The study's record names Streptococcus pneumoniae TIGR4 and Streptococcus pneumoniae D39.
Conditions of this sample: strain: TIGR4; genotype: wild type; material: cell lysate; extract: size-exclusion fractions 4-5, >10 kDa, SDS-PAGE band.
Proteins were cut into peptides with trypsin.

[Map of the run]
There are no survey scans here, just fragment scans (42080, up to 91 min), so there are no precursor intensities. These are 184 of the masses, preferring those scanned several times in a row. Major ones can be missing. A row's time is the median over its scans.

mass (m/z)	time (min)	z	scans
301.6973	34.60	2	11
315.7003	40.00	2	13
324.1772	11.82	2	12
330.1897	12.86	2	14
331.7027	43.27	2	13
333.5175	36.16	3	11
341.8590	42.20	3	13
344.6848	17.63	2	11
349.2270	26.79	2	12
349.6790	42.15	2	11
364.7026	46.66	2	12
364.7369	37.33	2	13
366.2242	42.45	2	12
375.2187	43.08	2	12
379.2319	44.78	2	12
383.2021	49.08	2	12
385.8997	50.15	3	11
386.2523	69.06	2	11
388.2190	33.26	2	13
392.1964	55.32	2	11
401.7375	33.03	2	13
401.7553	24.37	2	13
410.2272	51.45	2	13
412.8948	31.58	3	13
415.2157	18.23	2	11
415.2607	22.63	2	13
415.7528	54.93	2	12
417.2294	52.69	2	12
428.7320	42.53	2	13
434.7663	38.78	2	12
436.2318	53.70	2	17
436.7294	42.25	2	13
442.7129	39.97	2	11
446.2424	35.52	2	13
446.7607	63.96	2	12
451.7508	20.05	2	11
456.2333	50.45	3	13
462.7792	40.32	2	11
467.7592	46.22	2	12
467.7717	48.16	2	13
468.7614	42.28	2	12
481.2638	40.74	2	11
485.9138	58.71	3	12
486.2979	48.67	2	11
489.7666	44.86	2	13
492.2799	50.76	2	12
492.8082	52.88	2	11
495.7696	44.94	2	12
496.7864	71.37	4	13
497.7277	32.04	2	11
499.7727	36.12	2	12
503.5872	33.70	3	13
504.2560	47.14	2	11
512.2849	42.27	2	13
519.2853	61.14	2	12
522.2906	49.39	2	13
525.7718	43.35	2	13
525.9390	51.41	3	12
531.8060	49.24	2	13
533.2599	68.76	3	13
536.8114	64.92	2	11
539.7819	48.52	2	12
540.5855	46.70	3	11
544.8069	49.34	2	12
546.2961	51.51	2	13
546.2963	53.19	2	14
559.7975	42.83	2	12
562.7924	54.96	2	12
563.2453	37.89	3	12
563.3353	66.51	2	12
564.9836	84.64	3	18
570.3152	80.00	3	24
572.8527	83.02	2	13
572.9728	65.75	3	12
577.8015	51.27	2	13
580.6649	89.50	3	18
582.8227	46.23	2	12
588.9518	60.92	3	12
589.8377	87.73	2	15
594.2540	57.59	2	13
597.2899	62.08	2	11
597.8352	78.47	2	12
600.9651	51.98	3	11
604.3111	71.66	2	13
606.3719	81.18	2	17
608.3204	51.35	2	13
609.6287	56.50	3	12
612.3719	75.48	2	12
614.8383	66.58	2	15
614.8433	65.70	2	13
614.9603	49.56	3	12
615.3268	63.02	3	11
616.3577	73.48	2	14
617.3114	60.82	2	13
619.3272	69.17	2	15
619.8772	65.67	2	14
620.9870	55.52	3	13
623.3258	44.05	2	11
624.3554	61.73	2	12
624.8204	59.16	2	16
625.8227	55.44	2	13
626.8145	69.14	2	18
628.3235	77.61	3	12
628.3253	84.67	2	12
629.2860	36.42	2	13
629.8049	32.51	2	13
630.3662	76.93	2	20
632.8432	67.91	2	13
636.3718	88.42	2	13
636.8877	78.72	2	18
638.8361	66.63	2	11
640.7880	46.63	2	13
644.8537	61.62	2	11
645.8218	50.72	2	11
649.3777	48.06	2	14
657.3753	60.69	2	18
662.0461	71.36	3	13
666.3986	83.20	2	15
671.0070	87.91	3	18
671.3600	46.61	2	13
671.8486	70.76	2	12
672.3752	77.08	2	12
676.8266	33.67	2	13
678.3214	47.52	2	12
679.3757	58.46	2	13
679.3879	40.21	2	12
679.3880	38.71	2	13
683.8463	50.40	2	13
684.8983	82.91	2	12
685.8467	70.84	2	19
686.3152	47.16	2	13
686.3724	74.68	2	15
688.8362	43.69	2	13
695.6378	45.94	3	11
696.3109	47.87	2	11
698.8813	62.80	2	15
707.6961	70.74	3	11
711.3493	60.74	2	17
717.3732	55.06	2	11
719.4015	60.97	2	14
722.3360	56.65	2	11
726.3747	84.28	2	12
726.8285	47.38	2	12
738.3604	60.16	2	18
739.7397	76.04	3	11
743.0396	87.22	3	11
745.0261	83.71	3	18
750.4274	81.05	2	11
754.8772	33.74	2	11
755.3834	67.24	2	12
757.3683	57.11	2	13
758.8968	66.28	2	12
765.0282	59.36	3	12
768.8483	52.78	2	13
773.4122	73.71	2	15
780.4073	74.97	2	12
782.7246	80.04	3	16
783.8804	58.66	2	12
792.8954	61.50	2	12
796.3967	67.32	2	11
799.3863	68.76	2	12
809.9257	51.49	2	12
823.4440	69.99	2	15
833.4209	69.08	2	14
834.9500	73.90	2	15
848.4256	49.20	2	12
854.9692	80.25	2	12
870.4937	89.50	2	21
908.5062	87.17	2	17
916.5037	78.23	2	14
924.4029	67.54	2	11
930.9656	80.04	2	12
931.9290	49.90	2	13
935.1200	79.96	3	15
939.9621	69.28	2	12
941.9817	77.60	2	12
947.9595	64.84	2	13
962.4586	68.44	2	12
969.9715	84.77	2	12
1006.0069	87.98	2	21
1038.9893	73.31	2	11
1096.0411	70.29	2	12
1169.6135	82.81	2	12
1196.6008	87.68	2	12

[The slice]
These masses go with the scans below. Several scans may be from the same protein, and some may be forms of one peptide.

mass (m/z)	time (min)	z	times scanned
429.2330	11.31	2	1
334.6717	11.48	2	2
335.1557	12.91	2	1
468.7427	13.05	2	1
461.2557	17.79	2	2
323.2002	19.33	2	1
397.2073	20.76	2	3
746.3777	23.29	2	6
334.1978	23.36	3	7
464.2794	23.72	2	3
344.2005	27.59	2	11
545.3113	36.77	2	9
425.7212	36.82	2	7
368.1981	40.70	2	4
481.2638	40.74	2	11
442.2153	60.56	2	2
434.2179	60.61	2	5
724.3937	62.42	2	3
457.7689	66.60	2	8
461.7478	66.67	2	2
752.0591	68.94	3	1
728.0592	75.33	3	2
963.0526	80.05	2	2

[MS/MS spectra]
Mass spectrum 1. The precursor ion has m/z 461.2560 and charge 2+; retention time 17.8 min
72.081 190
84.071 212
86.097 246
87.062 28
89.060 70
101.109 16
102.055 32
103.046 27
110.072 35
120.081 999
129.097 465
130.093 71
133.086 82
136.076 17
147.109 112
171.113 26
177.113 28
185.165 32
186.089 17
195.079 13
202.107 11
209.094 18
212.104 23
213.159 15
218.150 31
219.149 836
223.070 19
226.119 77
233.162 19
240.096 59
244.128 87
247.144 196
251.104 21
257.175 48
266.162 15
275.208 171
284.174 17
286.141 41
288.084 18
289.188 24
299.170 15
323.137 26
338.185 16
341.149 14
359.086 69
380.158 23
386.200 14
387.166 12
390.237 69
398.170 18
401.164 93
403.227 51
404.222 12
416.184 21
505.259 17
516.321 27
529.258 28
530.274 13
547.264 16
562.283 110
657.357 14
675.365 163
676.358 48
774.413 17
What it could be:
- FVLGDDKK (0.99)
Labelled peaks:
| m/z | ion |
|---|---|
| 275.21 | y2 |
| 390.24 | y3 |
| 505.26 | y4 |
| 562.28 | y5 |
| 675.37 | y6 |
| 338.19 | y6^2 |
| 247.14 | b2 |
| 244.13 | y4-H2O^2 |
| 657.36 | y6-H2O |
| 219.15 | a2 |
| 171.11 | internal LG |
| 185.17 | internal VL-CO |
| 213.16 | internal VL |
| 286.14 | internal LGD |
| 288.08 | internal GDD |
| 401.16 | internal LGDD |
| 72.08 | imm V |
| 86.10 | imm L/I |
| 101.11 | imm K |
| 120.08 | imm F |

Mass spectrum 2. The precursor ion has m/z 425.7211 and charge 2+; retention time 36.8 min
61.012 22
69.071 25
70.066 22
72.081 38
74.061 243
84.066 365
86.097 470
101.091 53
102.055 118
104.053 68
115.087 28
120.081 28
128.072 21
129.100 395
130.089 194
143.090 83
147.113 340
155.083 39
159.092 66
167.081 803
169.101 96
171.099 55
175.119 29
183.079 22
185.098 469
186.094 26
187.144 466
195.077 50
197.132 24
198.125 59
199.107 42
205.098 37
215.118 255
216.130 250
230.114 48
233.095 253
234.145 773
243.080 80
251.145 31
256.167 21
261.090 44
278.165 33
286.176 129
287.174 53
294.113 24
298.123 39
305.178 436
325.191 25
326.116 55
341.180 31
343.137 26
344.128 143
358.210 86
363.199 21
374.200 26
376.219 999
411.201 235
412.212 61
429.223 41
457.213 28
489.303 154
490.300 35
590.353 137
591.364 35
What it could be:
- EMTIAASK (0.99)
Labelled peaks:
| m/z | ion |
|---|---|
| 147.11 | y1 |
| 234.15 | y2 |
| 376.22 | y4 |
| 489.30 | y5 |
| 590.35 | y6 |
| 261.09 | b2 |
| 130.09 | y1-NH3 |
| 287.17 | y3-H2O |
| 358.21 | y4-H2O |
| 243.08 | b2-H2O |
| 344.13 | b3-H2O |
| 457.21 | b4-H2O |
| 102.06 | a1 |
| 233.10 | a2 |
| 230.11 | internal AAS |
| 256.17 | internal IAA |
| 286.18 | internal TIA |
| 74.06 | imm T |
| 86.10 | imm L/I |
| 104.05 | imm M |

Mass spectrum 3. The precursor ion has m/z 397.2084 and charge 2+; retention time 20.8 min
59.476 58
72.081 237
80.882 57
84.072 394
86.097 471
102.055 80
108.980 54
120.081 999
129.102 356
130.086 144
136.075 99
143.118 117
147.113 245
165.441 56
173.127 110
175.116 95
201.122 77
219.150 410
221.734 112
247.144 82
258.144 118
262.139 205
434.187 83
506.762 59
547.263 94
Relative to scan 1, the neutral mass is about 128.10 Da lighter. Recurring here: that scan's b2. Moved by the same mass: scan 1's y2 to 147.11 (y1 here), y3 to 262.14 (y2 here), y5 to 434.19 (y4 here).
What it could be:
- FVLGDDK (0.95)
Labelled peaks:
| m/z | ion |
|---|---|
| 147.11 | y1 |
| 262.14 | y2 |
| 434.19 | y4 |
| 247.14 | b2 |
| 129.10 | y1-H2O |
| 130.09 | y1-NH3 |
| 219.15 | a2 |
| 72.08 | imm V |
| 86.10 | imm L/I |
| 120.08 | imm F |

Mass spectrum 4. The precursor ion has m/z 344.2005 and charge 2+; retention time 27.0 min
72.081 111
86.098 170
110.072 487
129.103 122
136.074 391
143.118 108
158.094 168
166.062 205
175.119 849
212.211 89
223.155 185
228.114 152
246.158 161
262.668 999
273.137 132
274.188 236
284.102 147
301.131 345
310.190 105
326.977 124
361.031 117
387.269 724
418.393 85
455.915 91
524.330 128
What it could be: unidentified

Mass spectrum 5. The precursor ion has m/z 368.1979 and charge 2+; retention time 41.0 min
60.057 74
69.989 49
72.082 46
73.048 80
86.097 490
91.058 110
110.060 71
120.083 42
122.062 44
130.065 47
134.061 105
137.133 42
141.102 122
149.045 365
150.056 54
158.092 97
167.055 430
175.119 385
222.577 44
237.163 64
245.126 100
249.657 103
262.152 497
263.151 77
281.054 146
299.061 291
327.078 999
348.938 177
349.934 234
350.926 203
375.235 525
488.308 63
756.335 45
What it could be: no peptide assigned

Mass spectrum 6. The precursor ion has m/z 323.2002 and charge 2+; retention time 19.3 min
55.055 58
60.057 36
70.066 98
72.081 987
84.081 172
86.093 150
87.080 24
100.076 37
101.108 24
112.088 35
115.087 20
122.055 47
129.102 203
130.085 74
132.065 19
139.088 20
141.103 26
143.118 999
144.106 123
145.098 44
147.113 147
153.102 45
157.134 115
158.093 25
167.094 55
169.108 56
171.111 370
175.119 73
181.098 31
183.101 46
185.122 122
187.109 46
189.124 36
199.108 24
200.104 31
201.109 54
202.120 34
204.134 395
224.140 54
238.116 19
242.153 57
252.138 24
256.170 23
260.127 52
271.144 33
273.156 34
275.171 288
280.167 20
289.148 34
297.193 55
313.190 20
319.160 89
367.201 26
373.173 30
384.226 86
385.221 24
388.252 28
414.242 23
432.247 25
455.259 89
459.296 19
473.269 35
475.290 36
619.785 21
What it could be: unknown

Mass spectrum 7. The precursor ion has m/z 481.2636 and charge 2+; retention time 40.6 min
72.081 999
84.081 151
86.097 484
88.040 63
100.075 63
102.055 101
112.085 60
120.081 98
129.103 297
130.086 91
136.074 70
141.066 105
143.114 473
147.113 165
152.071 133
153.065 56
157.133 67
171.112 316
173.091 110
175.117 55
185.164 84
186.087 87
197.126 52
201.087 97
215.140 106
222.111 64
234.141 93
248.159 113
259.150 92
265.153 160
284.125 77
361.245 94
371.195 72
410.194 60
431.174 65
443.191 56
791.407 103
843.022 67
What it could be:
- VAEATELTK (0.99)
Labelled peaks:
| m/z | ion |
|---|---|
| 147.11 | y1 |
| 248.16 | y2 |
| 361.25 | y3 |
| 791.41 | y7 |
| 171.11 | b2 |
| 371.20 | b4 |
| 129.10 | y1-H2O |
| 130.09 | y1-NH3 |
| 173.09 | internal AT |
| 197.13 | internal LT-H2O |
| 201.09 | internal AE |
| 215.14 | internal LT |
| 431.17 | internal EATE |
| 72.08 | imm V |
| 84.08 | imm K-NH3 |
| 86.10 | imm L/I |
| 102.06 | imm E |

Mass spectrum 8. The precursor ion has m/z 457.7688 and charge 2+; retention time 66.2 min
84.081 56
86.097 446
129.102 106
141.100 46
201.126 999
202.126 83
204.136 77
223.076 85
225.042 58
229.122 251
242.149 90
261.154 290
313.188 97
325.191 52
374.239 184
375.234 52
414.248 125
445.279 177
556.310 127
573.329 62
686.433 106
What it could be:
- DLLQAIGGK (0.99)
Labelled peaks:
| m/z | ion |
|---|---|
| 204.14 | y2 |
| 261.15 | y3 |
| 374.24 | y4 |
| 445.28 | y5 |
| 573.33 | y6 |
| 229.12 | b2 |
| 129.10 | y1-H2O |
| 556.31 | y6-NH3 |
| 201.13 | a2 |
| 242.15 | internal LQ |
| 313.19 | internal LQA |
| 84.08 | imm K-NH3 |
| 86.10 | imm L/I |

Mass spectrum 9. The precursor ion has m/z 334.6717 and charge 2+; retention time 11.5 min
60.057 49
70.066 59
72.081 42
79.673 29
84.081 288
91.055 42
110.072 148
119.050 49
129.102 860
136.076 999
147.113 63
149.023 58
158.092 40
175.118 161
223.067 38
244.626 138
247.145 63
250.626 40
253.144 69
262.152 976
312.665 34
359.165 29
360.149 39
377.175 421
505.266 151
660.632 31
What it could be: not identified

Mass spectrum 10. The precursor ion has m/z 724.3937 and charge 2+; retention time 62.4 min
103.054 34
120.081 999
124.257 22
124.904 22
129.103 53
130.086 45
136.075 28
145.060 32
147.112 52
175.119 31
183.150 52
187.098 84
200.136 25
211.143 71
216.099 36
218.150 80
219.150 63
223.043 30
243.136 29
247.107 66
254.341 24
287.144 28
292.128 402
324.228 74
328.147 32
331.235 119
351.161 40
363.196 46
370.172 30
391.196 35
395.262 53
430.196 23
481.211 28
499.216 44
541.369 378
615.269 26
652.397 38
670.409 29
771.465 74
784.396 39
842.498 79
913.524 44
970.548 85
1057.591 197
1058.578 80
What it could be:
- SGFVSGAATEPILAK (0.99)
Labelled peaks:
| m/z | ion |
|---|---|
| 147.11 | y1 |
| 218.15 | y2 |
| 331.24 | y3 |
| 541.37 | y5 |
| 670.41 | y6 |
| 771.47 | y7 |
| 842.50 | y8 |
| 913.52 | y9 |
| 970.55 | y10 |
| 1057.59 | y11 |
| 145.06 | b2 |
| 292.13 | b3 |
| 391.20 | b4 |
| 129.10 | y1-H2O |
| 130.09 | y1-NH3 |
| 652.40 | y6-H2O |
| 183.15 | internal PI-CO |
| 211.14 | internal PI |
| 216.10 | internal SGA |
| 324.23 | internal PIL |
| 328.15 | internal TEP |
| 395.26 | internal PILA |
| 120.08 | imm F |

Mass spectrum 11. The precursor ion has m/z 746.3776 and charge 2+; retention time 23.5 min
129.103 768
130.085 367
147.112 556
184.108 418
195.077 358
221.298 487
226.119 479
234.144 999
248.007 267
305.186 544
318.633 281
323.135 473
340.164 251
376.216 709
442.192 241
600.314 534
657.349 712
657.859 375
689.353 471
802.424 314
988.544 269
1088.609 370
Compared with scan 2, the neutral mass is about 641.31 Da heavier. Recurring here: that scan's y1, y2 and y4.
What it could be:
- NPQTGKEM(ox)TIAASK (0.90)
Labelled peaks:
| m/z | ion |
|---|---|
| 147.11 | y1 |
| 234.14 | y2 |
| 305.19 | y3 |
| 376.22 | y4 |
| 689.35 | y13^2 |
| 340.16 | b3 |
| 129.10 | y1-H2O |
| 130.09 | y1-NH3 |
| 802.42 | y8-CH4SO |
| 195.08 | b2-NH3 |
| 323.14 | b3-NH3 |
| 184.11 | a2 |
| 226.12 | internal PQ |

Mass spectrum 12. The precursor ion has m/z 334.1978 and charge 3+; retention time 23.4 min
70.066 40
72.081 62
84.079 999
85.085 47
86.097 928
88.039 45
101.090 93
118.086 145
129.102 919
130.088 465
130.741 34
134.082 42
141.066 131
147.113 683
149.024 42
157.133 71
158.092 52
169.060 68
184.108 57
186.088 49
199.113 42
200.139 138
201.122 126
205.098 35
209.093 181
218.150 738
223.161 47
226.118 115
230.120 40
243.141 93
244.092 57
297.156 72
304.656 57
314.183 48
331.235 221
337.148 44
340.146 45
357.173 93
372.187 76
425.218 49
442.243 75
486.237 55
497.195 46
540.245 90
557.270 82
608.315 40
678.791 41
What it could be:
- ANKQDLIAK (0.99)
Labelled peaks:
| m/z | ion |
|---|---|
| 147.11 | y1 |
| 218.15 | y2 |
| 331.24 | y3 |
| 186.09 | b2 |
| 314.18 | b3 |
| 442.24 | b4 |
| 557.27 | b5 |
| 129.10 | y1-H2O |
| 130.09 | y1-NH3 |
| 200.14 | y2-H2O |
| 201.12 | y2-NH3 |
| 169.06 | b2-NH3 |
| 297.16 | b3-NH3 |
| 425.22 | b4-NH3 |
| 540.25 | b5-NH3 |
| 158.09 | a2 |
| 244.09 | internal QD |
| 372.19 | internal KQD |
| 86.10 | imm L/I |
| 88.04 | imm D |

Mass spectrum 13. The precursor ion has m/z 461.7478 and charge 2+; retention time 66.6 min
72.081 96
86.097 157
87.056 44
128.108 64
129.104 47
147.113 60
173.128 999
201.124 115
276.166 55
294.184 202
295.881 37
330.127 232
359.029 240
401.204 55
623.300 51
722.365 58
What it could be:
- SIVDDVFK (0.99)
Labelled peaks:
| m/z | ion |
|---|---|
| 147.11 | y1 |
| 294.18 | y2 |
| 623.30 | y5 |
| 722.37 | y6 |
| 201.12 | b2 |
| 173.13 | a2 |
| 72.08 | imm V |
| 86.10 | imm L/I |

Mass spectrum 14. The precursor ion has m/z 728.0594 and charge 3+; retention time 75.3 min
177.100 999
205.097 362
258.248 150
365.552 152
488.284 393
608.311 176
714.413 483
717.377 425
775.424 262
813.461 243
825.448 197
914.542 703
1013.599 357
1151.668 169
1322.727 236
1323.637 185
What it could be:
- GFESLVVQGDHVTVGQQLIR (0.90)
Labelled peaks:
| m/z | ion |
|---|---|
| 714.41 | y6 |
| 914.54 | y8 |
| 1013.60 | y9 |
| 1322.73 | y12 |
| 775.42 | y14^2 |
| 205.10 | b2 |
| 717.38 | y13-NH3^2 |
| 177.10 | a2 |

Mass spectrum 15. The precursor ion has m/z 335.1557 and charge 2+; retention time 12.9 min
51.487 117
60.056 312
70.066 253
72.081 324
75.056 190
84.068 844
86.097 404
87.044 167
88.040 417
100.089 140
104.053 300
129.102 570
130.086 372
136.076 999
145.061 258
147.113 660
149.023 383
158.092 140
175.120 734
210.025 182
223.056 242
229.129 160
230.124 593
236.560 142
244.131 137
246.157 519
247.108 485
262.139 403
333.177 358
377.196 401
What it could be: not identified

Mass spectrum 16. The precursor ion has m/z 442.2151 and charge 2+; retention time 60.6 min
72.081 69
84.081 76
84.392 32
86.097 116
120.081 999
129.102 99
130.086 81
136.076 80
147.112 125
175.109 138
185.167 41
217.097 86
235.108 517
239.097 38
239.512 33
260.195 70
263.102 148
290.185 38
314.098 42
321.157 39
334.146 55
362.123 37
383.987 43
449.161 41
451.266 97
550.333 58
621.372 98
What it could be:
- FDM(ox)DVIK (0.90)
Labelled peaks:
| m/z | ion |
|---|---|
| 147.11 | y1 |
| 260.20 | y2 |
| 263.10 | b2 |
| 129.10 | y1-H2O |
| 130.09 | y1-NH3 |
| 235.11 | a2 |
| 72.08 | imm V |
| 84.08 | imm K-NH3 |
| 86.10 | imm L/I |
| 120.08 | imm F |

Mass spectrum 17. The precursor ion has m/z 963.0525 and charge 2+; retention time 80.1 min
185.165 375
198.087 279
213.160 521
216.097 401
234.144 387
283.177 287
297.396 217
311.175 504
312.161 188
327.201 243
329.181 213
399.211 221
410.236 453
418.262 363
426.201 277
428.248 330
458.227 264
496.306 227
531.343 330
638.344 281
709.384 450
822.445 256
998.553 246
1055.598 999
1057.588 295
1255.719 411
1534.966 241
What it could be:
- IVNTLETVGGPVDVLAISK (0.90)
Labelled peaks:
| m/z | ion |
|---|---|
| 234.14 | y2 |
| 418.26 | y4 |
| 531.34 | y5 |
| 1055.60 | y11 |
| 1255.72 | y13 |
| 213.16 | b2 |
| 327.20 | b3 |
| 428.25 | b4 |
| 410.24 | b4-H2O |
| 185.17 | a2 |
| 198.09 | internal NT-H2O |
| 216.10 | internal NT |
| 329.18 | internal NTL |

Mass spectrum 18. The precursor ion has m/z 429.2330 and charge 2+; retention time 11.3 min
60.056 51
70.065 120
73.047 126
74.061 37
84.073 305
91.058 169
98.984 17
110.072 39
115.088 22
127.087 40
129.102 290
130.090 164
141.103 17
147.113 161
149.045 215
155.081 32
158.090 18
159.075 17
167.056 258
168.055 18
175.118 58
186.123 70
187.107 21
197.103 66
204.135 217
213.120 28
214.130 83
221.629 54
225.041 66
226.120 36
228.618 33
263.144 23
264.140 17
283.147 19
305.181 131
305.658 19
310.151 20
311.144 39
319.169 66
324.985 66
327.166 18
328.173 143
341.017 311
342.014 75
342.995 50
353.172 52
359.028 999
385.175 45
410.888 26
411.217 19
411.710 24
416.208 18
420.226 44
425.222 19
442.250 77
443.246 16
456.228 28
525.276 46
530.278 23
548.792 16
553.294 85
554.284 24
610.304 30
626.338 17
What it could be:
- GRNPQTGK (0.99)
Labelled peaks:
| m/z | ion |
|---|---|
| 147.11 | y1 |
| 204.14 | y2 |
| 305.18 | y3 |
| 214.13 | b2 |
| 328.17 | b3 |
| 425.22 | b4 |
| 213.12 | b4^2 |
| 553.29 | b5 |
| 129.10 | y1-H2O |
| 186.12 | y2-H2O |
| 187.11 | y2-NH3 |
| 416.21 | y4-NH3 |
| 626.34 | y6-H2O |
| 197.10 | b2-NH3 |
| 311.14 | b3-NH3 |
| 420.23 | precursor-H2O^2 |
| 327.17 | internal PQT |
| 70.07 | imm P |
| 74.06 | imm T |

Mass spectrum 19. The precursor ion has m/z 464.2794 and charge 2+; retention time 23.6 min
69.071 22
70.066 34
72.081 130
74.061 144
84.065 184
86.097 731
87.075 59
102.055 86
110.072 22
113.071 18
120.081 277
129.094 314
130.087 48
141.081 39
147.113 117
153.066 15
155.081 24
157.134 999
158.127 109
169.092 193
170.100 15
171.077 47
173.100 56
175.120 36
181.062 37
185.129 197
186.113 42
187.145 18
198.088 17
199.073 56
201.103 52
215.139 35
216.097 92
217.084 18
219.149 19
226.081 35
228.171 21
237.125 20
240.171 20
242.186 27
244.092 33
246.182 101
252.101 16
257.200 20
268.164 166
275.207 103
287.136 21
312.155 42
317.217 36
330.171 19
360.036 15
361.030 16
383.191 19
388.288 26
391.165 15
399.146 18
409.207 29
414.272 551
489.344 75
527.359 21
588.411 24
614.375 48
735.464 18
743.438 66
What it could be:
- AIESIPAVK (0.99)
Labelled peaks:
| m/z | ion |
|---|---|
| 147.11 | y1 |
| 246.18 | y2 |
| 317.22 | y3 |
| 414.27 | y4 |
| 527.36 | y5 |
| 743.44 | y7 |
| 185.13 | b2 |
| 130.09 | y1-NH3 |
| 228.17 | y2-H2O |
| 383.19 | b4-H2O |
| 157.13 | a2 |
| 199.07 | internal ES-H2O |
| 217.08 | internal ES |
| 268.16 | internal PAV |
| 70.07 | imm P |
| 72.08 | imm V |
| 86.10 | imm L/I |
| 102.06 | imm E |

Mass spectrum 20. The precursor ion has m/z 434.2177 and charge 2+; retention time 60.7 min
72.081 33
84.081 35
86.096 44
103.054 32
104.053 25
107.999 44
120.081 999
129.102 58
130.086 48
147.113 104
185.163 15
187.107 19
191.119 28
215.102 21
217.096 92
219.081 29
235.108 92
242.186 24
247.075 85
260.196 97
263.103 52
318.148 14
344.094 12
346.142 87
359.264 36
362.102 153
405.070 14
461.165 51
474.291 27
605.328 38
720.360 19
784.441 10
Compared with scan 16, the neutral mass is about 15.99 Da lighter. Shared peaks include that scan's b2, y1 and y2.
What it could be:
- FDMDVIK (0.99)
Labelled peaks:
| m/z | ion |
|---|---|
| 147.11 | y1 |
| 260.20 | y2 |
| 359.26 | y3 |
| 474.29 | y4 |
| 605.33 | y5 |
| 720.36 | y6 |
| 263.10 | b2 |
| 129.10 | y1-H2O |
| 130.09 | y1-NH3 |
| 242.19 | y2-H2O |
| 235.11 | a2 |
| 187.11 | internal DV-CO |
| 215.10 | internal DV |
| 219.08 | internal DM-CO |
| 247.08 | internal DM |
| 346.14 | internal MDV |
| 362.10 | internal DMD |
| 72.08 | imm V |
| 84.08 | imm K-NH3 |
| 86.10 | imm L/I |
| 104.05 | imm M |
| 120.08 | imm F |

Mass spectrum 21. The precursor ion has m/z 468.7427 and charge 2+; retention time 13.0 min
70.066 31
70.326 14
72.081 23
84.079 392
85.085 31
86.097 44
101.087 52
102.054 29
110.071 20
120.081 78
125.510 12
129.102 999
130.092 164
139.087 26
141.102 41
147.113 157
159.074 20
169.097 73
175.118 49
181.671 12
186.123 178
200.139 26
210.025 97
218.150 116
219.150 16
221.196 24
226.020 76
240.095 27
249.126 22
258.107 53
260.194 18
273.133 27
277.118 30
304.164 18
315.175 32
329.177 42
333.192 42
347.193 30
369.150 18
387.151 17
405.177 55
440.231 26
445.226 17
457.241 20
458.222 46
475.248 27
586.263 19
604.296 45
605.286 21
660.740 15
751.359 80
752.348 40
What it could be:
- GKFEQEAK (0.99)
Labelled peaks:
| m/z | ion |
|---|---|
| 147.11 | y1 |
| 218.15 | y2 |
| 347.19 | y3 |
| 475.25 | y4 |
| 604.30 | y5 |
| 751.36 | y6 |
| 440.23 | y7^2 |
| 186.12 | b2 |
| 333.19 | b3 |
| 129.10 | y1-H2O |
| 200.14 | y2-H2O |
| 329.18 | y3-H2O |
| 457.24 | y4-H2O |
| 458.22 | y4-NH3 |
| 169.10 | b2-NH3 |
| 387.15 | internal EQE |
| 405.18 | internal FEQ |
| 102.05 | imm E |
| 120.08 | imm F |

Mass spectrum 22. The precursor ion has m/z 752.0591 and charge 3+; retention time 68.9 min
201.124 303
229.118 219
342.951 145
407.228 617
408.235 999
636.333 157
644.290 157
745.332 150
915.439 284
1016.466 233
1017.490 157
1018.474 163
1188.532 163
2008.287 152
What it could be:
- DLLQAIGGKENVTAVTHC(cam)ATR (0.60)
Labelled peaks:
| m/z | ion |
|---|---|
| 644.29 | y5 |
| 745.33 | y6 |
| 915.44 | y8 |
| 229.12 | b2 |
| 201.12 | a2 |

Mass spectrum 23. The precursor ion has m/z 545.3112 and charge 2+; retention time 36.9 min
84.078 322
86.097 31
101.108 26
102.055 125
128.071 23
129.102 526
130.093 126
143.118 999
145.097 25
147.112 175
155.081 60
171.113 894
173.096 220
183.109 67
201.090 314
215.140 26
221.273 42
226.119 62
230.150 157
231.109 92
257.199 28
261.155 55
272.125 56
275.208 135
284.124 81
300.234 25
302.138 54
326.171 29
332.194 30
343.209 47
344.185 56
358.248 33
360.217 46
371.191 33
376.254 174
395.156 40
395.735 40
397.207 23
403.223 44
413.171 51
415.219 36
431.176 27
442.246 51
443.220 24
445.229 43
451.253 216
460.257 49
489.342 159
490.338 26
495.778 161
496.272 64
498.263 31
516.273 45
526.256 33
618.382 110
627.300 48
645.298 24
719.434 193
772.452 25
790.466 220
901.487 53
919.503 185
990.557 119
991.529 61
Relative to scan 7, this peptide measures about 128.10 Da heavier. Recurring here: scan 7's b2, b4 and y1. Shifted by that mass: scan 7's y2 to 376.25 (y3 here), y3 to 489.34 (y4 here), y7 to 919.50 (y8 here).
What it could be:
- VAEATELTKK (0.99)
Labelled peaks:
| m/z | ion |
|---|---|
| 147.11 | y1 |
| 275.21 | y2 |
| 376.25 | y3 |
| 489.34 | y4 |
| 618.38 | y5 |
| 719.43 | y6 |
| 360.22 | y6^2 |
| 790.47 | y7 |
| 395.74 | y7^2 |
| 919.50 | y8 |
| 460.26 | y8^2 |
| 990.56 | y9 |
| 495.78 | y9^2 |
| 171.11 | b2 |
| 371.19 | b4 |
| 129.10 | y1-H2O |
| 257.20 | y2-H2O |
| 358.25 | y3-H2O |
| 772.45 | y7-H2O |
| 901.49 | y8-H2O |
| 451.25 | y8-H2O^2 |
| 143.12 | a2 |
| 215.14 | internal LT |
| 230.15 | internal TK |
| 272.13 | internal AEA |
| 415.22 | internal ATEL |
| 431.18 | internal EATE |
| 445.23 | internal TELT |
| 86.10 | imm L/I |
| 101.11 | imm K |
| 102.06 | imm E |

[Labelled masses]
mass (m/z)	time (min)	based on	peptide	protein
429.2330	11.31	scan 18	GRNPQTGK	hup
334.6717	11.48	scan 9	unassigned	-
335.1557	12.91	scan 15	unassigned	-
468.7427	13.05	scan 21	GKFEQEAK	PTS system sucrose-specific EIIBCA component (A0A0H2ZRL6)
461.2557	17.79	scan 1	FVLGDDKK	PTS system sucrose-specific EIIBCA component (A0A0H2ZRL6)
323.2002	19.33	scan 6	unassigned	-
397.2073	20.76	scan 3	FVLGDDK	PTS system sucrose-specific EIIBCA component (A0A0H2ZRL6)
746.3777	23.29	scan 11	NPQTGKEM(ox)TIAASK	hup
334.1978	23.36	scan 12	ANKQDLIAK	hup
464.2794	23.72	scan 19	AIESIPAVK	PTS system sucrose-specific EIIBCA component (A0A0H2ZRL6)
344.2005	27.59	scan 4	unassigned	-
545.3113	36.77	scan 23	VAEATELTKK	hup
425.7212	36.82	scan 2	EMTIAASK	hup
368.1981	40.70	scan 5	unassigned	-
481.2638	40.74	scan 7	VAEATELTK	hup
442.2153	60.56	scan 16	FDM(ox)DVIK	PTS system sucrose-specific EIIBCA component (A0A0H2ZRL6)
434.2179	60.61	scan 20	FDMDVIK	PTS system sucrose-specific EIIBCA component (A0A0H2ZRL6)
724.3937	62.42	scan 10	SGFVSGAATEPILAK	pulA
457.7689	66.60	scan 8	DLLQAIGGK	PTS system sucrose-specific EIIBCA component (A0A0H2ZRL6)
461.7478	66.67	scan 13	SIVDDVFK	Uncharacterized protein (A0A0H2UQ82)
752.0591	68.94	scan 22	DLLQAIGGKENVTAVTHC(cam)ATR (uncertain)	PTS system sucrose-specific EIIBCA component (A0A0H2ZRL6), if the peptide is right
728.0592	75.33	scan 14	GFESLVVQGDHVTVGQQLIR	PTS system sucrose-specific EIIBCA component (A0A0H2ZRL6)
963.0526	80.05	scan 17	IVNTLETVGGPVDVLAISK	Uncharacterized protein (A0A0H2UQ82)

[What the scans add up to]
- Scans 1, 3, 8, 14, 16, 19, 20 and 21: 7 peptides of PTS system sucrose-specific EIIBCA component (SPD_1664, A0A0H2ZRL6). These scans cover residues 2-18, 33-40, 45-53 and 587-613 of its 655 residues. Scan 22 may belong here too.
- Scans 2, 7, 11, 12, 18 and 23: 6 peptides of DNA-binding protein HU (hup, A0A0H2ZMW4). These scans cover residues 2-20 and 61-76 of its 91 residues.
- Scans 13 and 17: 2 peptides of Uncharacterized protein (SP_1145, A0A0H2UQ82). These scans cover residues 178-185 and 351-369 of its 396 residues.